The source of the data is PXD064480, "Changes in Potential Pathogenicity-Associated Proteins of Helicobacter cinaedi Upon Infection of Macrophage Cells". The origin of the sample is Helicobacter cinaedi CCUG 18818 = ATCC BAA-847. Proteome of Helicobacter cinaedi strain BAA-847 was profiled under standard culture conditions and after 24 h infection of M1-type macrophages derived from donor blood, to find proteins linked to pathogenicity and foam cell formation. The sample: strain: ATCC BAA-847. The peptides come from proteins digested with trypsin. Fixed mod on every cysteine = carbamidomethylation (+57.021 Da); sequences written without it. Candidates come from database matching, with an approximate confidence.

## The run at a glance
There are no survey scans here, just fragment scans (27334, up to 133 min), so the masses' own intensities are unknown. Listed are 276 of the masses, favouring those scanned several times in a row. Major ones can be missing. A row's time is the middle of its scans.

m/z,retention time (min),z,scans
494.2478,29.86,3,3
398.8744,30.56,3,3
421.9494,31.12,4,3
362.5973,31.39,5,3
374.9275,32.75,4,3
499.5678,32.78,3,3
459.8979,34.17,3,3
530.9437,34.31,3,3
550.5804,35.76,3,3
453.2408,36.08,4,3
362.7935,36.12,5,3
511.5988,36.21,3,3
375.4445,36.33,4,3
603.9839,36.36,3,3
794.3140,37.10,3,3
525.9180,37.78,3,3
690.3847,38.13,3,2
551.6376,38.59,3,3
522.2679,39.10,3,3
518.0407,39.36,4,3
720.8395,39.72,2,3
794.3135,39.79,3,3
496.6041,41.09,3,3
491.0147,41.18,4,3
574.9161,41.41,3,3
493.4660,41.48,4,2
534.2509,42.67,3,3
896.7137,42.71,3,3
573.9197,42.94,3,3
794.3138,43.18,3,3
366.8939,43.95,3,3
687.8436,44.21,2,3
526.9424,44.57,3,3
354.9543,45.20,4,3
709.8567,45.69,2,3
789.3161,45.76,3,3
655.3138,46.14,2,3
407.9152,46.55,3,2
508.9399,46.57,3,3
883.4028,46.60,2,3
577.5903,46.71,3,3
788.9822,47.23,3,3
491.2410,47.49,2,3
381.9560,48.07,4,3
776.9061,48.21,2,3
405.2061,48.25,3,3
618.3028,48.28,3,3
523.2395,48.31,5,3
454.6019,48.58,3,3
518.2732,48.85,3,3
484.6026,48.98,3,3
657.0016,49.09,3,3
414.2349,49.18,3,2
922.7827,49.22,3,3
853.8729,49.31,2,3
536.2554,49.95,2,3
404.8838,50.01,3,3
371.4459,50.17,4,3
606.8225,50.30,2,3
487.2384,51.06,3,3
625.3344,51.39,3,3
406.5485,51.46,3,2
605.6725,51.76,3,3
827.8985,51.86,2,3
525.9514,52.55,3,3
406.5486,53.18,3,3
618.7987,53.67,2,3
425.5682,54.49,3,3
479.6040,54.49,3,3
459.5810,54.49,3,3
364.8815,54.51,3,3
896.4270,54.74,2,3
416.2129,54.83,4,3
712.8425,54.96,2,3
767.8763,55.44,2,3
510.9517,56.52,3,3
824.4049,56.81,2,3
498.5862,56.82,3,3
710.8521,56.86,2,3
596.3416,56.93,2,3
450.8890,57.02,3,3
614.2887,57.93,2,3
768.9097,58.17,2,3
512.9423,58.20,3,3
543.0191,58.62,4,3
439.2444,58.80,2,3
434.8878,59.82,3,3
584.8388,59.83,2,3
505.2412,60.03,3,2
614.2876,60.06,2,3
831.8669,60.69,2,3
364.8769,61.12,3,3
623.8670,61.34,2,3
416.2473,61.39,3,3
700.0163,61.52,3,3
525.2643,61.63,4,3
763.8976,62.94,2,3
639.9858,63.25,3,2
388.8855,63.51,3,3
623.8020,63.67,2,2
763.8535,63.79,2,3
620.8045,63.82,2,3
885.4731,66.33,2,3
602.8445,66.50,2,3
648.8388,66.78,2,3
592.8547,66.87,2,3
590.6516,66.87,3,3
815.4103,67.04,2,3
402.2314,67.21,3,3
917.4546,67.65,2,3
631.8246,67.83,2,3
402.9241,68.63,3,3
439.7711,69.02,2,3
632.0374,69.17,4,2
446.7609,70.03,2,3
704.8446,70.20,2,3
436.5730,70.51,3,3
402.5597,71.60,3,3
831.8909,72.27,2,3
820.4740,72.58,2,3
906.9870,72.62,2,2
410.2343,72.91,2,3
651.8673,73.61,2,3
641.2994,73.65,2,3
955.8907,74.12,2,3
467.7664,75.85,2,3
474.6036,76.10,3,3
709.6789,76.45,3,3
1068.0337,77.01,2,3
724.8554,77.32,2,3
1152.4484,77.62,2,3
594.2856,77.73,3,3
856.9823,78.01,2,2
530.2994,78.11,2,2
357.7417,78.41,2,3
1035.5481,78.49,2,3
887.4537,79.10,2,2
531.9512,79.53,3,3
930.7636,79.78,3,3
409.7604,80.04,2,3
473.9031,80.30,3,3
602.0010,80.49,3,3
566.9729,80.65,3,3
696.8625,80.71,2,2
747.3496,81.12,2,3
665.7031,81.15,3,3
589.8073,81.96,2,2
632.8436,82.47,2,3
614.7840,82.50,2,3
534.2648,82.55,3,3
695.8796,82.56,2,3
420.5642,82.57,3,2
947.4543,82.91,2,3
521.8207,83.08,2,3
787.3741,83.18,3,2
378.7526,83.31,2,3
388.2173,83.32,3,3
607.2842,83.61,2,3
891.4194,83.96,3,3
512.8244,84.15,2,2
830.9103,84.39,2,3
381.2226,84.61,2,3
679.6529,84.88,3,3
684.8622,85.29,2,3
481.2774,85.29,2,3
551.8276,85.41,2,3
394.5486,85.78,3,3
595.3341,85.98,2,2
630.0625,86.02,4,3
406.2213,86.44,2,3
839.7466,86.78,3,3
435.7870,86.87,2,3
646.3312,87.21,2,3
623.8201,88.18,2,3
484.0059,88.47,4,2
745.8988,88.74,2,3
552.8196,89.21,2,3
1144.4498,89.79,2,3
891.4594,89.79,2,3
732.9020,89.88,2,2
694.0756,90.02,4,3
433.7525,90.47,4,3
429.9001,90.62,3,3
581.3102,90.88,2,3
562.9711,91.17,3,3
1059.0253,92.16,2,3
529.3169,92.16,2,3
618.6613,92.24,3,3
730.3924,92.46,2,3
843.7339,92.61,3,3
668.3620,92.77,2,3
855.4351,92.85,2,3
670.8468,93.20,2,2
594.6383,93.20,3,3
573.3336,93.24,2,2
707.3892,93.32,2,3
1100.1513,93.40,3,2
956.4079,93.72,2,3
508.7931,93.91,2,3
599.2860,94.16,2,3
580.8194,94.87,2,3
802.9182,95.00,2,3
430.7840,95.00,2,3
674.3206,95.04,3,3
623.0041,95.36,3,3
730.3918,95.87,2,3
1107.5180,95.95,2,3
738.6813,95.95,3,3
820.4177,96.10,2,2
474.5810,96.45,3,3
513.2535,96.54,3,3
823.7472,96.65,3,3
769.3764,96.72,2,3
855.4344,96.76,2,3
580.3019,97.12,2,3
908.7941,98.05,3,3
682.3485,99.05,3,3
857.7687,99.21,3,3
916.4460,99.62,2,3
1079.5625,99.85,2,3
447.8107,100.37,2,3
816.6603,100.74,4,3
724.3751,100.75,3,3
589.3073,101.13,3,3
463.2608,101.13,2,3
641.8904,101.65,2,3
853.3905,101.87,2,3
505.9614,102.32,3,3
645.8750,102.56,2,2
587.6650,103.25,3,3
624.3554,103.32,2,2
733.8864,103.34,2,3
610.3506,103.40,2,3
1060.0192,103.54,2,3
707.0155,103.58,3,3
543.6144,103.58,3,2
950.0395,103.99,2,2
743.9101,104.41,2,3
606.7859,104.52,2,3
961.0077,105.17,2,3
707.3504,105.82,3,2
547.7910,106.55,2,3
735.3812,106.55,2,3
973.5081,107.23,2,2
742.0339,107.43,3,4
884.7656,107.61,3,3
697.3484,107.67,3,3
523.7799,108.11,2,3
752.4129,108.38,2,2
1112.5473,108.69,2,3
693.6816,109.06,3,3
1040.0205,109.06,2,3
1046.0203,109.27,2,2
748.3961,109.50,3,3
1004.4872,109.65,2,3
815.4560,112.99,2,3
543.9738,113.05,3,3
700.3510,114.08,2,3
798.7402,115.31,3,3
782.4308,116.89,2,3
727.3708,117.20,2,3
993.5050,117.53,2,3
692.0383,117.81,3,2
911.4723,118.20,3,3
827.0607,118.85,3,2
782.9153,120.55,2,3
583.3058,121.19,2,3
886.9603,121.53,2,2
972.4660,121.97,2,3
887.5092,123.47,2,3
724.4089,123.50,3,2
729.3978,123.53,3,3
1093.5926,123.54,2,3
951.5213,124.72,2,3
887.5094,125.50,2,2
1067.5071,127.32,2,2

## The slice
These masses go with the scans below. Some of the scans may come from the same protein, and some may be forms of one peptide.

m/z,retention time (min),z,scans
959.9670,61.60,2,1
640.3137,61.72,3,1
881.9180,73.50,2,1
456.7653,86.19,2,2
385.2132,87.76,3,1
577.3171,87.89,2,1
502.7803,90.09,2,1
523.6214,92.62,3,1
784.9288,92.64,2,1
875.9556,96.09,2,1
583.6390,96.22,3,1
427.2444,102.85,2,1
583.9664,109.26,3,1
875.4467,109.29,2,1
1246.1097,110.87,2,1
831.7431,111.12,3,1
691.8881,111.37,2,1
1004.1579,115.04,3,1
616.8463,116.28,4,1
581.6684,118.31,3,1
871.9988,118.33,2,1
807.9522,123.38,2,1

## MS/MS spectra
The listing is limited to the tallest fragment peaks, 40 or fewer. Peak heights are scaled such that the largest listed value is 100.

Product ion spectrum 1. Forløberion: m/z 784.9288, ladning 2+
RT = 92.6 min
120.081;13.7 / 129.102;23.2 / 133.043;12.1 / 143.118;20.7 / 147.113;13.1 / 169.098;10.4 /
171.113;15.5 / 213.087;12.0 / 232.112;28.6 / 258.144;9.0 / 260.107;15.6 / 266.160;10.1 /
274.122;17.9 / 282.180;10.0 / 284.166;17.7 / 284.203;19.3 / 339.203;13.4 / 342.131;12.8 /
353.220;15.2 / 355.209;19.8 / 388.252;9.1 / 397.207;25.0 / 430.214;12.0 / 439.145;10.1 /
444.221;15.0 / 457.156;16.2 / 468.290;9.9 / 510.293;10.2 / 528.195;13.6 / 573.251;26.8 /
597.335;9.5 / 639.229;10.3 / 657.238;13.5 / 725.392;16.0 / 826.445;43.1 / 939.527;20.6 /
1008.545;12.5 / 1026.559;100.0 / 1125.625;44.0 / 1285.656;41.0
Fragment ions: 129.102 y1-H2O; 133.043 Imm-C(cam); 143.118 a2; 147.113 y1; 171.113 b2; 232.112 int. CV-CO; 260.107 int. CV; 266.160 y2-H2O; 274.122 int. IC; 355.209 y3; 468.290 y4; 597.335 y5; 725.392 y6; 826.445 y7; 939.527 y8; 1008.545 y9-H2O; 1026.559 y9; 1125.625 y10
Candidate peptides:
* GLICVSITQELAHK, 99%

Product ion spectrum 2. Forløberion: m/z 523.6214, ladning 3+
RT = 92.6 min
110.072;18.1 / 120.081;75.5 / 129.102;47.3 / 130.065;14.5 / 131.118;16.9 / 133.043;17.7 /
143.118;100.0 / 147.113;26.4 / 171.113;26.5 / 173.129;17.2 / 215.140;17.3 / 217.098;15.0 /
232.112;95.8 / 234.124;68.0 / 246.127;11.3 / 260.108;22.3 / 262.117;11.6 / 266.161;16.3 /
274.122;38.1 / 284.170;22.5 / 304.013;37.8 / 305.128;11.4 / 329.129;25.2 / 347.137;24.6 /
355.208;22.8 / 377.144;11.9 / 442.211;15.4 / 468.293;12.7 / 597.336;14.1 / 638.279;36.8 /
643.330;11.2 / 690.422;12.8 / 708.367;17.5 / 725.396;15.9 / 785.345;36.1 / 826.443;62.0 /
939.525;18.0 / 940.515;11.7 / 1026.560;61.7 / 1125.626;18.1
Same neutral mass as scan 1, at another charge and at about the same time. Recurring here: scan 1's y3, y4, y5, y6, y7, y8, y9 and y10.
Fragment ions: 110.072 Imm-H; 129.102 y1-H2O; 133.043 Imm-C(cam); 143.118 a2; 147.113 y1; 171.113 b2; 266.161 y2-H2O; 284.170 y2; 329.129 int. CVS-H2O; 347.137 int. CVS; 355.208 y3; 468.293 y4; 597.336 y5; 643.330 y11 2+; 708.367 y6-NH3; 725.396 y6; 826.443 y7; 939.525 y8; 1026.560 y9; 1125.626 y10
Candidate peptides:
* GLICVSITQELAHK, 99%

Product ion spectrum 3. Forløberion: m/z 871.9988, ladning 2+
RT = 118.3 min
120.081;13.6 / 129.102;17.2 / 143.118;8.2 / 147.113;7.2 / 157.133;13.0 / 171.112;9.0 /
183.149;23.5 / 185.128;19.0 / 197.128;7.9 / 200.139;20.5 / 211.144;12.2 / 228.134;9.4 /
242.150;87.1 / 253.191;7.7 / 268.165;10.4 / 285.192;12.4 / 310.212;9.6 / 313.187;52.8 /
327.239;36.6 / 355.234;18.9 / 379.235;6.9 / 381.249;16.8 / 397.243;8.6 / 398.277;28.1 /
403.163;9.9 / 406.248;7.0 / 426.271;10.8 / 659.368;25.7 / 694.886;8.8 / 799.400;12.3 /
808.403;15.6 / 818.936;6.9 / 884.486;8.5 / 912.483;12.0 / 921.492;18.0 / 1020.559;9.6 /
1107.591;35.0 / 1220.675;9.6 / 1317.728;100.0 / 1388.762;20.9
Fragment ions: 129.102 y1-H2O; 143.118 int. GL-CO; 147.113 y1; 157.133 a2; 171.112 int. GL; 183.149 int. PI-CO; 185.128 b2; 211.144 int. PI; 242.150 b3; 313.187 int. AGLA; 327.239 a4; 355.234 b4; 397.243 int. PISV; 398.277 a5; 403.163 int. ICE; 406.248 y3; 426.271 b5; 659.368 y11 2+; 694.886 y12 2+; 808.403 y6; 921.492 y7; 1020.559 y8; 1107.591 y9; 1220.675 y10; 1317.728 y11; 1388.762 y12
Candidate peptides:
* LAGLAPISVICEIMKK, 99%

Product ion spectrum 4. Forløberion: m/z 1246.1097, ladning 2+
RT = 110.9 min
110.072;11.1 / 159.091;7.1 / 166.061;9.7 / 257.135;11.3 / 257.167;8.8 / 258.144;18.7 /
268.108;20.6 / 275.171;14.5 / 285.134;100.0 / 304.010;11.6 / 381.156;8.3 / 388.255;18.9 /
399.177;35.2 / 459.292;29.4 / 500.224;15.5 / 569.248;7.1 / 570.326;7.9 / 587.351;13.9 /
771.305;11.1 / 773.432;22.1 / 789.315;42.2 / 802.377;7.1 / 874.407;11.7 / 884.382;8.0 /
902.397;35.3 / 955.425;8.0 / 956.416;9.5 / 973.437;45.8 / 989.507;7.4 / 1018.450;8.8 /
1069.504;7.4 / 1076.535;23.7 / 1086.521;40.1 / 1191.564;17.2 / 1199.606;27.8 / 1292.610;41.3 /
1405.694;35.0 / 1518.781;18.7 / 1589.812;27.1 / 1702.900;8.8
Fragment ions: 110.072 Imm-H; 159.091 Imm-W; 258.144 y2-NH3; 275.171 y2; 285.134 b2; 388.255 y3; 399.177 b3; 459.292 y4; 500.224 b4; 569.248 b5-H2O; 570.326 y5-NH3; 587.351 y5; 771.305 b7-H2O; 773.432 y6; 789.315 b7; 874.407 a8; 884.382 b8-H2O; 902.397 b8; 955.425 b9-H2O; 956.416 b9-NH3; 973.437 b9; 989.507 y8; 1076.535 y9; 1086.521 b10; 1191.564 y10; 1199.606 b11; 1292.610 y11; 1405.694 y12; 1518.781 y13; 1589.812 y14; 1702.900 y15
Candidate peptides:
* FHNTSSDIALLTDSSEWQALQK, 99%

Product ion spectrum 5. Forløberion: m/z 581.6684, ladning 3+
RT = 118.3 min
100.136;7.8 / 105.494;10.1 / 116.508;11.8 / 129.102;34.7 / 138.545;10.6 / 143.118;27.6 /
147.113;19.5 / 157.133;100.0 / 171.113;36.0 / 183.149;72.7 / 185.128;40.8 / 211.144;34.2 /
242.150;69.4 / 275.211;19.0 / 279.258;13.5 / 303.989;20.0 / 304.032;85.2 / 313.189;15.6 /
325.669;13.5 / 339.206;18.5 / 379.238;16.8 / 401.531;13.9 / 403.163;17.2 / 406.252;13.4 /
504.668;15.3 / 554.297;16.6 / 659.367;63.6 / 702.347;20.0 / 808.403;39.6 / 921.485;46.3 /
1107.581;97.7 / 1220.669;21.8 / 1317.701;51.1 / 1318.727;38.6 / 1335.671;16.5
Same neutral mass as scan 3, in a different charge state and at about the same time. The peaks in common include that scan's b3, y1, y3, y6, y7, y9, y10 and y11 2+.
Fragment ions: 129.102 y1-H2O; 143.118 int. GL-CO; 147.113 y1; 157.133 a2; 171.113 int. GL; 183.149 int. PI-CO; 185.128 b2; 211.144 int. PI; 242.150 b3; 275.211 y2; 313.189 int. AGLA; 403.163 int. ICE; 406.252 y3; 554.297 y9 2+; 659.367 y11 2+; 808.403 y6; 921.485 y7; 1107.581 y9; 1220.669 y10
Candidate peptides:
* LAGLAPISVICEIMKK, 99%

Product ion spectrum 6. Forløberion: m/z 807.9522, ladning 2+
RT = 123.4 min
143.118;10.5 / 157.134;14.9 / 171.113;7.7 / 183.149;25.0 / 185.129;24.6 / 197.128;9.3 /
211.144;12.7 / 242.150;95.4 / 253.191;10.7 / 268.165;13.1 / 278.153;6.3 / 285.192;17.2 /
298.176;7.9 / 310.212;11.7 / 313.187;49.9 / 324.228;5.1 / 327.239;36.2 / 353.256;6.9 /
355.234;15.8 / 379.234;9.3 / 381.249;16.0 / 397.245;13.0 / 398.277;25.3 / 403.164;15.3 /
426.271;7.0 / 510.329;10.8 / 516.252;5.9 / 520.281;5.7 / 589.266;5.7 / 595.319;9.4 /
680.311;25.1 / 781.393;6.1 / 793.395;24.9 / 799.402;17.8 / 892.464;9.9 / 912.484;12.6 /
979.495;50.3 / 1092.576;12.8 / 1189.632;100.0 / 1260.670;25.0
Against scan 3, the neutral mass is about 128.09 Da lighter. Shared peaks include scan 3's b2, b3, b4 and b5. Moved by the same mass: that scan's y3 to 278.153 (y2 here), y6 to 680.311 (y5 here), y7 to 793.395 (y6 here), y8 to 892.464 (y7 here), y9 to 979.495 (y8 here).
Fragment ions: 143.118 int. GL-CO; 157.134 a2; 171.113 int. GL; 183.149 int. PI-CO; 185.129 b2; 211.144 int. PI; 242.150 b3; 278.153 y2; 298.176 int. PIS; 313.187 int. AGLA; 327.239 a4; 355.234 b4; 397.245 int. PISV; 398.277 a5; 403.164 int. ICE; 426.271 b5; 510.329 int. PISVI; 516.252 int. ICEI; 520.281 y4; 595.319 y10 2+; 680.311 y5; 793.395 y6; 892.464 y7; 979.495 y8; 1092.576 y9; 1189.632 y10; 1260.670 y11
Candidate peptides:
* LAGLAPISVICEIMK, 99%

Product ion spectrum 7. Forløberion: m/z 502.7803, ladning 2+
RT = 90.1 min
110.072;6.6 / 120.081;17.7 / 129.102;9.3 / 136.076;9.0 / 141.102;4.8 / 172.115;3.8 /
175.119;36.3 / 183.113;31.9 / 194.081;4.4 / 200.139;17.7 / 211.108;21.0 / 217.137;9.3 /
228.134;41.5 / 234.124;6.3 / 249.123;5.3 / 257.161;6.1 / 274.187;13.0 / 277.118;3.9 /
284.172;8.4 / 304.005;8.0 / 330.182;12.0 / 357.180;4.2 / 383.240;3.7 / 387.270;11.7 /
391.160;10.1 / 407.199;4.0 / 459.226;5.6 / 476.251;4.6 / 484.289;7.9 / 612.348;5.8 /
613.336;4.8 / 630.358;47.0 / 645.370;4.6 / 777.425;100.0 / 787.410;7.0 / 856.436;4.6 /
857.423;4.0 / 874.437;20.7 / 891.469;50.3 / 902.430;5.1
Fragment ions: 120.081 Imm-F; 175.119 y1; 200.139 a2; 211.108 b2-NH3; 228.134 b2; 249.123 int. FE-CO; 257.161 y2-NH3; 274.187 y2; 277.118 int. FE; 387.270 y3; 391.160 int. NFE; 484.289 y4-NH3; 612.348 y5-H2O; 613.336 y5-NH3; 630.358 y5; 777.425 y6; 874.437 y7-NH3; 891.469 y7
Candidate peptides:
* LNFENLVR, 99%

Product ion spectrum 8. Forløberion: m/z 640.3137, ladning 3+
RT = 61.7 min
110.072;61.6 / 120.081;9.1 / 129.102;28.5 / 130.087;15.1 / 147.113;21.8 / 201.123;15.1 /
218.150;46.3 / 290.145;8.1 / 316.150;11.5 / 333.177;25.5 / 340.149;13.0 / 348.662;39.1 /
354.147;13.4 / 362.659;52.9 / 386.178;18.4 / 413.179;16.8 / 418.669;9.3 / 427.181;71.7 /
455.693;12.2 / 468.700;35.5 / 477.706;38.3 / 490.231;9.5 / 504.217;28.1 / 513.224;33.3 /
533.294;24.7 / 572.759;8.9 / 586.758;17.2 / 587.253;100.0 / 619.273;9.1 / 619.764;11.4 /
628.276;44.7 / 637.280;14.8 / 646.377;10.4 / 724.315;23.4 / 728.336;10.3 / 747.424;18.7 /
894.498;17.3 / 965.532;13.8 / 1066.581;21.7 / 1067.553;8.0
Fragment ions: 110.072 Imm-H; 120.081 Imm-F; 129.102 y1-H2O; 130.087 y1-NH3; 147.113 y1; 201.123 y2-NH3; 218.150 y2; 316.150 y3-NH3; 333.177 y3; 354.147 b6-NH3 2+; 362.659 b6 2+; 386.178 b3; 418.669 b7-NH3 2+; 427.181 b7 2+; 468.700 b8-H2O 2+; 477.706 b8 2+; 504.217 b9-H2O 2+; 513.224 b9 2+; 533.294 y5; 586.758 b10 2+; 587.253 b5; 628.276 b11-H2O 2+; 637.280 b11 2+; 646.377 y6; 724.315 b6; 728.336 b13-H2O 2+; 747.424 y7; 894.498 y8; 965.532 y9; 1066.581 y10
Candidate peptides:
* RNDSNHETAFTISIDAK, 99%

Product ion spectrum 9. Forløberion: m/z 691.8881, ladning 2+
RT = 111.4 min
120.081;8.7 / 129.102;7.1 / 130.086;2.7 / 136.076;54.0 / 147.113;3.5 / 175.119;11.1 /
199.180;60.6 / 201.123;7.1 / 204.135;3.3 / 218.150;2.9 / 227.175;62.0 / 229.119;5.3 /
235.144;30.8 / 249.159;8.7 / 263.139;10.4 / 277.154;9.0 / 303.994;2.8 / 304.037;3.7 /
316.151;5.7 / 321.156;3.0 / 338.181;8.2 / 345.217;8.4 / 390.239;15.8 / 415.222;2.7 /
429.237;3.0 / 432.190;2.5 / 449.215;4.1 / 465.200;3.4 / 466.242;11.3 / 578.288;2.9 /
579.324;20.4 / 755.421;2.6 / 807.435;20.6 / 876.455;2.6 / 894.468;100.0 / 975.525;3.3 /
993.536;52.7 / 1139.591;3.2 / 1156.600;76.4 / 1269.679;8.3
Fragment ions: 136.076 Imm-Y; 175.119 y1; 199.180 a2; 201.123 int. DI-CO; 227.175 b2; 229.119 int. DI; 235.144 int. YV-CO; 249.159 int. LY-CO; 263.139 int. YV; 277.154 int. LY; 316.151 int. SDI; 321.156 y2-NH3; 338.181 y2; 390.239 b3; 415.222 int. VSDI; 429.237 int. SDII; 449.215 y3-NH3; 465.200 int. YVSD; 466.242 y3; 579.324 y4; 807.435 y6; 876.455 y7-H2O; 894.468 y7; 975.525 y8-H2O; 993.536 y8; 1156.600 y9; 1269.679 y10
Candidate peptides:
* ILYVSDIIQYR, 99%

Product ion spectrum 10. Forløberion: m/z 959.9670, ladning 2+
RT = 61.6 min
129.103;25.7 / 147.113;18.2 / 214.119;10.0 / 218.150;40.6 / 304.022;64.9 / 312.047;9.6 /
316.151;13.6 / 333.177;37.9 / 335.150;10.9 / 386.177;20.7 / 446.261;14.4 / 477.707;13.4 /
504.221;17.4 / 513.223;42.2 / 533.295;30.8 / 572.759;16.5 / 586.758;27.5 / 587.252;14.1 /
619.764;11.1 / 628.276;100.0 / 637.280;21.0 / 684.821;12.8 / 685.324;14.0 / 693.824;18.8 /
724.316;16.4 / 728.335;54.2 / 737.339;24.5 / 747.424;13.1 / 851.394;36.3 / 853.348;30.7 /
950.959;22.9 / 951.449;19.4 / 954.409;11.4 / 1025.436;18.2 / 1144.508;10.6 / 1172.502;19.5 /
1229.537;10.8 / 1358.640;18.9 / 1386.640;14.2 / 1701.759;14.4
The same neutral mass as scan 8, at another charge and at about the same time. Recurring here: that scan's b9 2+, b10 2+, b11 2+, y1, y2, y3, y5 and y7.
Fragment ions: 129.103 y1-H2O; 147.113 y1; 218.150 y2; 316.151 y3-NH3; 333.177 y3; 386.177 b3; 446.261 y4; 477.707 b8 2+; 504.221 b9-H2O 2+; 513.223 b9 2+; 533.295 y5; 586.758 b10 2+; 587.252 b5; 628.276 b11-H2O 2+; 637.280 b11 2+; 684.821 b12-H2O 2+; 685.324 b12-H2O 2+ 13C; 693.824 b12 2+; 724.316 b6; 728.335 b13-H2O 2+; 737.339 b13 2+; 747.424 y7; 851.394 b15 2+; 853.348 b7; 950.959 parent-H2O 2+; 951.449 parent-NH3 2+; 954.409 b8; 1025.436 b9; 1144.508 a10; 1172.502 b10; 1358.640 a12; 1386.640 b12
Candidate peptides:
* RNDSNHETAFTISIDAK, 99%

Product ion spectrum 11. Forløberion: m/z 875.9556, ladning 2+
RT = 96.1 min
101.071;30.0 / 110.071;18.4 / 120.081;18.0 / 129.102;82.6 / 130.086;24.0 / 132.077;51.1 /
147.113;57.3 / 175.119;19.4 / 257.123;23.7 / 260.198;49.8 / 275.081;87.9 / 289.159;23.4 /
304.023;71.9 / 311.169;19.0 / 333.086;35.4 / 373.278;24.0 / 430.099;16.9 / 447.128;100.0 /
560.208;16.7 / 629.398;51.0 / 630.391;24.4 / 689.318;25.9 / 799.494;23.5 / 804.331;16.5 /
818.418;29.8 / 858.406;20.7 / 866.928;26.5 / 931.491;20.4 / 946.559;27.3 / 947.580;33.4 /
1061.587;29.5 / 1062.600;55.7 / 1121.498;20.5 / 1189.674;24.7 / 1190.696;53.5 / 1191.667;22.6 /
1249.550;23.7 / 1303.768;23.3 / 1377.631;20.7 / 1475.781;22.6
Fragment ions: 101.071 Imm-Q; 120.081 Imm-F; 129.102 y1-H2O; 130.086 y1-NH3; 147.113 y1; 257.123 int. GAQ; 260.198 y2; 275.081 b2; 333.086 int. CGD; 373.278 y3; 430.099 b4-NH3; 447.128 b4; 560.208 b5; 629.398 y6; 799.494 y8; 946.559 y9; 1061.587 y10; 1189.674 y11
Candidate peptides:
* NCGDIKDFGIGAQILK as its M+2 isotope, 99%

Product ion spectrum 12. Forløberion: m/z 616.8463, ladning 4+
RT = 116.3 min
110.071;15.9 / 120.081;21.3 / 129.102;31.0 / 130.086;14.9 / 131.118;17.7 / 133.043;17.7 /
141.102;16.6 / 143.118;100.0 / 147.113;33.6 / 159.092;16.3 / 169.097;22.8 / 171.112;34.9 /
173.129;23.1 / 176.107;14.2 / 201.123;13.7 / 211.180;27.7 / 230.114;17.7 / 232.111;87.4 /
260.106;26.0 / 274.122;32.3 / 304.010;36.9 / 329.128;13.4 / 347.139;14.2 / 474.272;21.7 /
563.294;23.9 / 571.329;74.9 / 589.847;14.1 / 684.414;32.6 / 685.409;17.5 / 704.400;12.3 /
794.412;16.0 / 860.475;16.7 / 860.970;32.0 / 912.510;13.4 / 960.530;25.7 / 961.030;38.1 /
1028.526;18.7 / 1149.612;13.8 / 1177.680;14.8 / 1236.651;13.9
Fragment ions: 110.071 Imm-H; 129.102 y1-H2O; 130.086 y1-NH3; 133.043 Imm-C(cam); 143.118 a2; 147.113 y1; 171.112 b2; 329.128 int. CVS-H2O; 347.139 int. CVS; 474.272 y4; 571.329 y5; 684.414 y6; 860.475 y15 2+; 860.970 y15 2+ 13C; 912.510 y8; 960.530 y17 2+; 961.030 y17 2+ 13C; 1149.612 b21-H2O 2+; 1177.680 y10
Candidate peptides:
* GLICVSITQELAHKLDLPPMVK as its M+2 isotope, 90%

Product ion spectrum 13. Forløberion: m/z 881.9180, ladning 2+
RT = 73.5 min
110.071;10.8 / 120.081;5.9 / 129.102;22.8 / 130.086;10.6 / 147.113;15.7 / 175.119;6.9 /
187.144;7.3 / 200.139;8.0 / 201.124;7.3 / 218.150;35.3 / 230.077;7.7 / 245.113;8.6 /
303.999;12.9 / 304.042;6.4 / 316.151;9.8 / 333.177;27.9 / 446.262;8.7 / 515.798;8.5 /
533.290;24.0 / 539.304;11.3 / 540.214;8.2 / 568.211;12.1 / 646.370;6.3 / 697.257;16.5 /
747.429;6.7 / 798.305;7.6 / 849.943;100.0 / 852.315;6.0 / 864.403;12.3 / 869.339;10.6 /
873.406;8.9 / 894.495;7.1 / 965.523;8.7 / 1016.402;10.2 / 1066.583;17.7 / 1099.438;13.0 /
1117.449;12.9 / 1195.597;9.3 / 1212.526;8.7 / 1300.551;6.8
Against scan 8, the neutral mass is about 156.10 Da lighter. Shared peaks include scan 8's y2, y3, y5, y6, y7, y8, y9 and y10. Moved by the same mass: that scan's b3 to 230.077 (b2 here), b6 to 568.211 (b5 here).
Fragment ions: 110.071 Imm-H; 120.081 Imm-F; 129.102 y1-H2O; 130.086 y1-NH3; 147.113 y1; 200.139 y2-H2O; 201.124 y2-NH3; 218.150 y2; 230.077 b2; 316.151 y3-NH3; 333.177 y3; 446.262 y4; 533.290 y5; 540.214 a5; 568.211 b5; 646.370 y6; 697.257 b6; 747.429 y7; 798.305 b7; 852.315 b8-NH3; 869.339 b8; 873.406 parent-NH3 2+; 894.495 y8; 965.523 y9; 1016.402 b9; 1066.583 y10; 1099.438 b10-H2O; 1117.449 b10; 1195.597 y11; 1212.526 b11-H2O; 1300.551 b12-NH3
Candidate peptides:
* NDSNHETAFTISIDAK, 99%

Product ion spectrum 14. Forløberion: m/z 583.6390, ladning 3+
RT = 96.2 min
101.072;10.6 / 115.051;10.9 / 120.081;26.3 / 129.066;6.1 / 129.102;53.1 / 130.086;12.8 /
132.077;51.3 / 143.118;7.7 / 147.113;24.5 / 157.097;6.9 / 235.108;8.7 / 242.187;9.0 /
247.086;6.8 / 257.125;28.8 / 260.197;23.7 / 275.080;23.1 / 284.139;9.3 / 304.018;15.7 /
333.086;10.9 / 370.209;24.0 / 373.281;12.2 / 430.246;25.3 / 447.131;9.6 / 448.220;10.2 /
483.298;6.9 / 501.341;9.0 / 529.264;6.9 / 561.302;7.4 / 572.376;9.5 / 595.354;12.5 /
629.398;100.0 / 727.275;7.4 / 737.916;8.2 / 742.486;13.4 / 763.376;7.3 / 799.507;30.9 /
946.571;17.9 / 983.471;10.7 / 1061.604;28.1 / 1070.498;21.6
Fragment ions: 101.072 Imm-Q; 120.081 Imm-F; 129.066 int. GA; 129.102 y1-H2O; 130.086 y1-NH3; 147.113 y1; 242.187 y2-H2O; 247.086 a2; 257.125 int. GAQ; 260.197 y2; 275.080 b2; 333.086 int. CGD; 370.209 int. IGAQ; 373.281 y3; 447.131 b4; 448.220 int. KDFG; 501.341 y4; 572.376 y5; 595.354 y11 2+; 629.398 y6; 737.916 y14 2+; 742.486 y7; 799.507 y8; 946.571 y9; 1061.604 y10
Candidate peptides:
* NCGDIKDFGIGAQILK, 99%

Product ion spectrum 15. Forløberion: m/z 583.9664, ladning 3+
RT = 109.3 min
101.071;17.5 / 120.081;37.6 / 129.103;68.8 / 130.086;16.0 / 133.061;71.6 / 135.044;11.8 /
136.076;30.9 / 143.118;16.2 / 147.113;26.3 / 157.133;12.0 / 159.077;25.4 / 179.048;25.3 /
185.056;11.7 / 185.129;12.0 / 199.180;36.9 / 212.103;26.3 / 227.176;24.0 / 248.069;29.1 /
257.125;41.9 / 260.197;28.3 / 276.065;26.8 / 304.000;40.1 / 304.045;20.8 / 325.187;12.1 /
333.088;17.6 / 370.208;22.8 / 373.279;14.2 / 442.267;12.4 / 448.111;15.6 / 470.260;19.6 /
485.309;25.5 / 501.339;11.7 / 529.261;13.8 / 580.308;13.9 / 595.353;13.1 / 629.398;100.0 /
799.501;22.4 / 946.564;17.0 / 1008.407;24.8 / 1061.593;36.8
Compared with scan 14, the neutral mass is about 0.98 Da heavier. The peaks in common include scan 14's y2, y3, y4, y6, y8, y9, y10 and y11 2+. Moved by the same mass: scan 14's b2 to 276.065, b4 to 448.111.
Fragment ions: 101.071 Imm-Q; 120.081 Imm-F; 129.103 y1-H2O; 130.086 y1-NH3; 147.113 y1; 199.180 int. IL-CO; 227.176 int. IL; 248.069 a2; 257.125 int. GAQ; 260.197 y2; 276.065 b2; 333.088 b3; 370.208 int. IGAQ; 373.279 y3; 448.111 b4; 501.339 y4; 595.353 y11 2+; 629.398 y6; 799.501 y8; 946.564 y9; 1008.407 b9; 1061.593 y10
Candidate peptides:
* N[Deamidated]CGDIKDFGIGAQILK, 99%

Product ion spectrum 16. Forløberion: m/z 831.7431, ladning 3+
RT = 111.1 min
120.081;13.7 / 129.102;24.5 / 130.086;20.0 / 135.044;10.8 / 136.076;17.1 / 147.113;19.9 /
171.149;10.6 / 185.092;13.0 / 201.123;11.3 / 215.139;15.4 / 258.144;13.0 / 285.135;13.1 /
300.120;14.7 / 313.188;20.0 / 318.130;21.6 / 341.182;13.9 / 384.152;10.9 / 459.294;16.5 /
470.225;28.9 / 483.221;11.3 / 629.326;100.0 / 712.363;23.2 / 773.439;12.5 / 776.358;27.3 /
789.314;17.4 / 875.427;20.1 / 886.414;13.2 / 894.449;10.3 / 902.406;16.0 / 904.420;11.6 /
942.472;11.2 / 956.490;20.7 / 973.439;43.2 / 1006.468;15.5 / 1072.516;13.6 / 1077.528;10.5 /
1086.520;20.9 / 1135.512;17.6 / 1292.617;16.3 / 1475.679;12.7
Fragment ions: 120.081 Imm-F; 129.102 y1-H2O; 130.086 y1-NH3; 147.113 y1; 258.144 y2-NH3; 285.135 b2; 313.188 int. QAL; 459.294 y4; 773.439 y6; 789.314 b7; 902.406 b8; 973.439 b9; 1086.520 b10; 1292.617 y11
Candidate peptides:
* FHNTSSDIALLTDSSEWQALQK as its M+2 isotope, 90%

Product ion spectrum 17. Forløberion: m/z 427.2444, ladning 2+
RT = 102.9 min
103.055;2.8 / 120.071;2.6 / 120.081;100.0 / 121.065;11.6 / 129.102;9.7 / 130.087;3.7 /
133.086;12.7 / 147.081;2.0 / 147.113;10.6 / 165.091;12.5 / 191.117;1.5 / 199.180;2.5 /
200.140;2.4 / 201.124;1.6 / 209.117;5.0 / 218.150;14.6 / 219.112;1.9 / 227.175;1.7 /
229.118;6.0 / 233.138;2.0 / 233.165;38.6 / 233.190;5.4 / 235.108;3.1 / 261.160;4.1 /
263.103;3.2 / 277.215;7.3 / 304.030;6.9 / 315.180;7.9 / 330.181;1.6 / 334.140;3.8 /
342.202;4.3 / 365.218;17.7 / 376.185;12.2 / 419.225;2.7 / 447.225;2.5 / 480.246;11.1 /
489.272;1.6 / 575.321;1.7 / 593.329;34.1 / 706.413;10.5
Fragment ions: 120.081 Imm-F; 129.102 y1-H2O; 130.087 y1-NH3; 147.113 y1; 191.117 int. FA-CO; 199.180 int. LL-CO; 200.140 y2-H2O; 201.124 y2-NH3; 218.150 y2; 219.112 int. FA; 227.175 int. LL; 229.118 int. LD; 233.165 a2; 235.108 int. DF-CO; 261.160 b2; 263.103 int. DF; 334.140 int. DFA; 342.202 int. LLD; 365.218 y3; 376.185 int. LDF; 447.225 int. LDFA; 480.246 y4; 489.272 b4; 575.321 y5-H2O; 593.329 y5; 706.413 y6
Candidate peptides:
* FLLDFAK, 99%

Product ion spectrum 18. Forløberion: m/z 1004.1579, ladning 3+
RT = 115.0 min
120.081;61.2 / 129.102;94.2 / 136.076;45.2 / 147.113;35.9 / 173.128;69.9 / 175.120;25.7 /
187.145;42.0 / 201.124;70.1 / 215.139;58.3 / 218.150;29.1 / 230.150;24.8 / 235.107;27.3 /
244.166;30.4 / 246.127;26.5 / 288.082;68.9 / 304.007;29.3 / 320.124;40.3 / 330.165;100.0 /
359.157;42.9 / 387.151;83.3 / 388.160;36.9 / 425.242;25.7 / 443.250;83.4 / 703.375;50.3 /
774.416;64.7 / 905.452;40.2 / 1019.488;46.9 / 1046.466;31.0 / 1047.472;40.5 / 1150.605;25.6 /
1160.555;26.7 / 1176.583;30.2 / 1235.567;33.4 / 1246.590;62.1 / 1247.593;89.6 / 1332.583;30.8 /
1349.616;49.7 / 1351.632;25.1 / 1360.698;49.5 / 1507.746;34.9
Fragment ions: 129.102 y1-H2O; 136.076 Imm-Y; 147.113 y1; 173.128 a2; 201.124 b2; 218.150 y2; 330.165 b3; 425.242 b4-H2O; 443.250 b4; 703.375 y7; 774.416 y8; 905.452 y9; 1019.488 y10; 1176.583 b11; 1235.567 y12; 1332.583 y13-NH3; 1349.616 y13
Candidate peptides:
* SIELLSQQGGYLVCLNSENMANSGNIAK, 90%

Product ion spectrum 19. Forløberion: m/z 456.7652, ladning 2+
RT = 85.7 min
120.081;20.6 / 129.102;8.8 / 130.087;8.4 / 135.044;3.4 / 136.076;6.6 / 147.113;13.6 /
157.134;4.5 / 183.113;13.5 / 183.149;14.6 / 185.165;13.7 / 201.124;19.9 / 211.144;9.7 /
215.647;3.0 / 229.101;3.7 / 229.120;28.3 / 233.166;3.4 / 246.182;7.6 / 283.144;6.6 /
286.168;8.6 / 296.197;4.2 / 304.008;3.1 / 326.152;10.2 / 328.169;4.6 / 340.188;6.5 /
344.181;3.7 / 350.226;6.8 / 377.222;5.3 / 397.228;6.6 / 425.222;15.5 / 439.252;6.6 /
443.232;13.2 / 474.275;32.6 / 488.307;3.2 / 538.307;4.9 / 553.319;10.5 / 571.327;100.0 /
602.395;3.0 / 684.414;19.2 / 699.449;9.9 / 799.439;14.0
Fragment ions: 129.102 y1-H2O; 130.087 y1-NH3; 147.113 y1; 183.149 int. LP-CO; 201.124 a2; 211.144 int. LP; 229.101 int. PM; 229.120 b2; 246.182 y2; 286.168 y5 2+; 326.152 int. PPM; 328.169 int. PMV; 377.222 y3; 425.222 int. PPMV; 439.252 b4; 474.275 y4; 571.327 y5; 684.414 y6; 799.439 y7
Candidate peptides:
* LDLPPMVK, 99%

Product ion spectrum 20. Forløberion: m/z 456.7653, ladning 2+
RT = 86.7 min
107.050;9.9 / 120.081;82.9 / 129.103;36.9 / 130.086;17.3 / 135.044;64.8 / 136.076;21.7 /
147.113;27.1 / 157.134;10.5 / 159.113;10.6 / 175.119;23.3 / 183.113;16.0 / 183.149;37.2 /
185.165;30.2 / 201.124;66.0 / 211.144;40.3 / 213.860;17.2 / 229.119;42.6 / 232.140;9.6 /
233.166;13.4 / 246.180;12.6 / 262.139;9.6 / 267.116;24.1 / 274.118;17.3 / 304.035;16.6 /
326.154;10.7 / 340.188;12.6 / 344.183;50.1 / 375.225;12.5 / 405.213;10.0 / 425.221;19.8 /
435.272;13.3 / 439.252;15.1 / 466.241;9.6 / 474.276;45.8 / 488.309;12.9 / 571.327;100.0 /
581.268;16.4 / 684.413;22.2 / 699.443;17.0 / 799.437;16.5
Same precursor as scan 19. Recurring here: scan 19's b2, b4, y1, y2, y4, y5, y6 and y7.
Fragment ions: 129.103 y1-H2O; 130.086 y1-NH3; 147.113 y1; 201.124 a2; 229.119 b2; 246.180 y2; 326.154 int. PPM; 425.221 int. PPMV; 439.252 b4; 474.276 y4; 571.327 y5; 684.413 y6; 799.437 y7
Candidate peptides:
* LDLPPMVK, 99%

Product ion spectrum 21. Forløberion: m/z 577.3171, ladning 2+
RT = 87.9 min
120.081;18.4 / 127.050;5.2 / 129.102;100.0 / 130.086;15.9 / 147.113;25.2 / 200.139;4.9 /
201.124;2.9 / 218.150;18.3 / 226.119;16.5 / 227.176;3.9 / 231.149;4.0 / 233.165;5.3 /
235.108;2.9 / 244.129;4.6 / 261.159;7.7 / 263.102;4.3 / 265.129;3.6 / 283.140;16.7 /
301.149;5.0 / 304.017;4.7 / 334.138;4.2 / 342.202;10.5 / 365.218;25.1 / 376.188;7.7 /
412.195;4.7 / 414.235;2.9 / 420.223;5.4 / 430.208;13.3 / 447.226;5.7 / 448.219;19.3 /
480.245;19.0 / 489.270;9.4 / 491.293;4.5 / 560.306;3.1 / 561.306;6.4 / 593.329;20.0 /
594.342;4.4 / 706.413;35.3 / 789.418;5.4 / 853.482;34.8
Against scan 17, the neutral mass is about 300.15 Da heavier. The peaks in common include that scan's y1, y2, y3, y4, y5 and y6. Moved by the same mass: scan 17's b2 to 561.306 (b5 here), b4 to 789.418 (b7 here).
Fragment ions: 120.081 Imm-F; 129.102 y1-H2O; 130.086 y1-NH3; 147.113 y1; 200.139 y2-H2O; 201.124 y2-NH3; 218.150 y2; 227.176 int. LL; 233.165 int. FL-CO; 235.108 int. DF-CO; 244.129 int. DK; 261.159 int. FL; 263.102 int. DF; 283.140 b3-H2O; 301.149 b3; 334.138 int. DFA; 342.202 int. LLD; 365.218 y3; 376.188 int. LDF; 420.223 a4; 430.208 b4-H2O; 447.226 int. LDFA; 448.219 b4; 480.245 y4; 489.270 int. FLLD; 491.293 y8 2+; 561.306 b5; 593.329 y5; 706.413 y6; 789.418 b7; 853.482 y7
Candidate peptides:
* GDKFLLDFAK, 99%

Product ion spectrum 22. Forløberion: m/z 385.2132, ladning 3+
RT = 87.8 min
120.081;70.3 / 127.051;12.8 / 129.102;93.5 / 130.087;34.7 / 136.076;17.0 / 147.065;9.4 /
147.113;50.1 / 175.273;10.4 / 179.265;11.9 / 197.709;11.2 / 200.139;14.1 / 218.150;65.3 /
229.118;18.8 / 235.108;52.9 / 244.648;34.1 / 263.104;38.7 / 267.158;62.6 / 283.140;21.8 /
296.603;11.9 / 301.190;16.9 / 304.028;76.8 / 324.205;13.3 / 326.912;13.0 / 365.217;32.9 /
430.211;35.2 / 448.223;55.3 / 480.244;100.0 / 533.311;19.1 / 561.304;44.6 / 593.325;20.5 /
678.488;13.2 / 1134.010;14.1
Same neutral mass as scan 21, at another charge and at about the same time. The peaks in common include that scan's b4, b5, y1, y2, y3, y4 and y5.
Fragment ions: 120.081 Imm-F; 129.102 y1-H2O; 130.087 y1-NH3; 147.113 y1; 200.139 y2-H2O; 218.150 y2; 229.118 int. LD; 235.108 int. DF-CO; 263.104 int. DF; 283.140 b3-H2O; 365.217 y3; 430.211 b4-H2O; 448.223 b4; 480.244 y4; 533.311 a5; 561.304 b5; 593.325 y5
Candidate peptides:
* GDKFLLDFAK, 99%

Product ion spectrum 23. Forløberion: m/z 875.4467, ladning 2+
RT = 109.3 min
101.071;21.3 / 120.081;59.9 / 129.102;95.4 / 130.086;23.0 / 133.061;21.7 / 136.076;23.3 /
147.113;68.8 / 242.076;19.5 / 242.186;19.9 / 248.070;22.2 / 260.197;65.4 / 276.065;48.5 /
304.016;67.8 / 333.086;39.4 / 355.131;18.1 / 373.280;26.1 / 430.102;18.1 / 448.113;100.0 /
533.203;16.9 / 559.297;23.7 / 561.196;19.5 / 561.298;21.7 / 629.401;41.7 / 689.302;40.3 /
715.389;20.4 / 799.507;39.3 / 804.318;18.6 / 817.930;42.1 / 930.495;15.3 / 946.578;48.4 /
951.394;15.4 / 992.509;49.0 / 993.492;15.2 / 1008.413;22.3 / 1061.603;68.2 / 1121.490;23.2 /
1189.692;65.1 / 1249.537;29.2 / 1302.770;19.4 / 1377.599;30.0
Same neutral mass as scan 15, in a different charge state and at about the same time. Shared peaks include that scan's b9, y1, y2, y3, y6, y8, y9 and y10.
Fragment ions: 101.071 Imm-Q; 120.081 Imm-F; 129.102 y1-H2O; 130.086 y1-NH3; 147.113 y1; 242.186 y2-H2O; 248.070 a2; 260.197 y2; 276.065 b2; 333.086 b3; 373.280 y3; 430.102 b4-H2O; 448.113 b4; 533.203 a5; 561.196 b5; 629.401 y6; 689.302 b6; 799.507 y8; 804.318 b7; 817.930 y15 2+; 946.578 y9; 951.394 b8; 1008.413 b9; 1061.603 y10; 1121.490 b10; 1189.692 y11; 1249.537 b12; 1302.770 y12; 1377.599 b13
Candidate peptides:
* N[Deamidated]CGDIKDFGIGAQILK, 99%

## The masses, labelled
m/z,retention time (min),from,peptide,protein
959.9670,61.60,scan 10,RNDSNHETAFTISIDAK,ribB
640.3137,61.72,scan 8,RNDSNHETAFTISIDAK,ribB
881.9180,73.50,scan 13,NDSNHETAFTISIDAK,ribB
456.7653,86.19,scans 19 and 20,LDLPPMVK,ribB
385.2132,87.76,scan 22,GDKFLLDFAK,ribB
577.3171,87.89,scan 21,GDKFLLDFAK,ribB
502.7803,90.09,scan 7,LNFENLVR,ribB
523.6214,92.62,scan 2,GLICVSITQELAHK,ribB
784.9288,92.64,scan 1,GLICVSITQELAHK,ribB
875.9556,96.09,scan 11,NCGDIKDFGIGAQILK as its M+2 isotope,ribB
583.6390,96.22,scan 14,NCGDIKDFGIGAQILK,ribB
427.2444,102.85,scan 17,FLLDFAK,ribB
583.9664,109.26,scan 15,N[Deamidated]CGDIKDFGIGAQILK,ribB
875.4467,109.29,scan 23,N[Deamidated]CGDIKDFGIGAQILK,ribB
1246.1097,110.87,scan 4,FHNTSSDIALLTDSSEWQALQK,ribB
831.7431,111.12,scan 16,FHNTSSDIALLTDSSEWQALQK as its M+2 isotope,ribB
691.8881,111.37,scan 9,ILYVSDIIQYR,ribB
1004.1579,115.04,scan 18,SIELLSQQGGYLVCLNSENMANSGNIAK,ribB
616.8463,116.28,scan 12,GLICVSITQELAHKLDLPPMVK as its M+2 isotope,ribB
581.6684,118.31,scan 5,LAGLAPISVICEIMKK,ribB
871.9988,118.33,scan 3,LAGLAPISVICEIMKK,ribB
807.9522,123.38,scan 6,LAGLAPISVICEIMK,ribB

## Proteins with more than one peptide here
- Scans 1, 2, 3, 4, 5, 6, 7, 8, 9, 10, 11, 12, 13, 14, 15, 16, 17, 18, 19, 20, 21, 22 and 23: 14 peptides of 3,4-dihydroxy-2-butanone 4-phosphate synthase (ribB, A0AAI8MLT9). These scans cover residues 54-92, 152-167, 175-184, 190-208 and 251-316 of its 351 residues.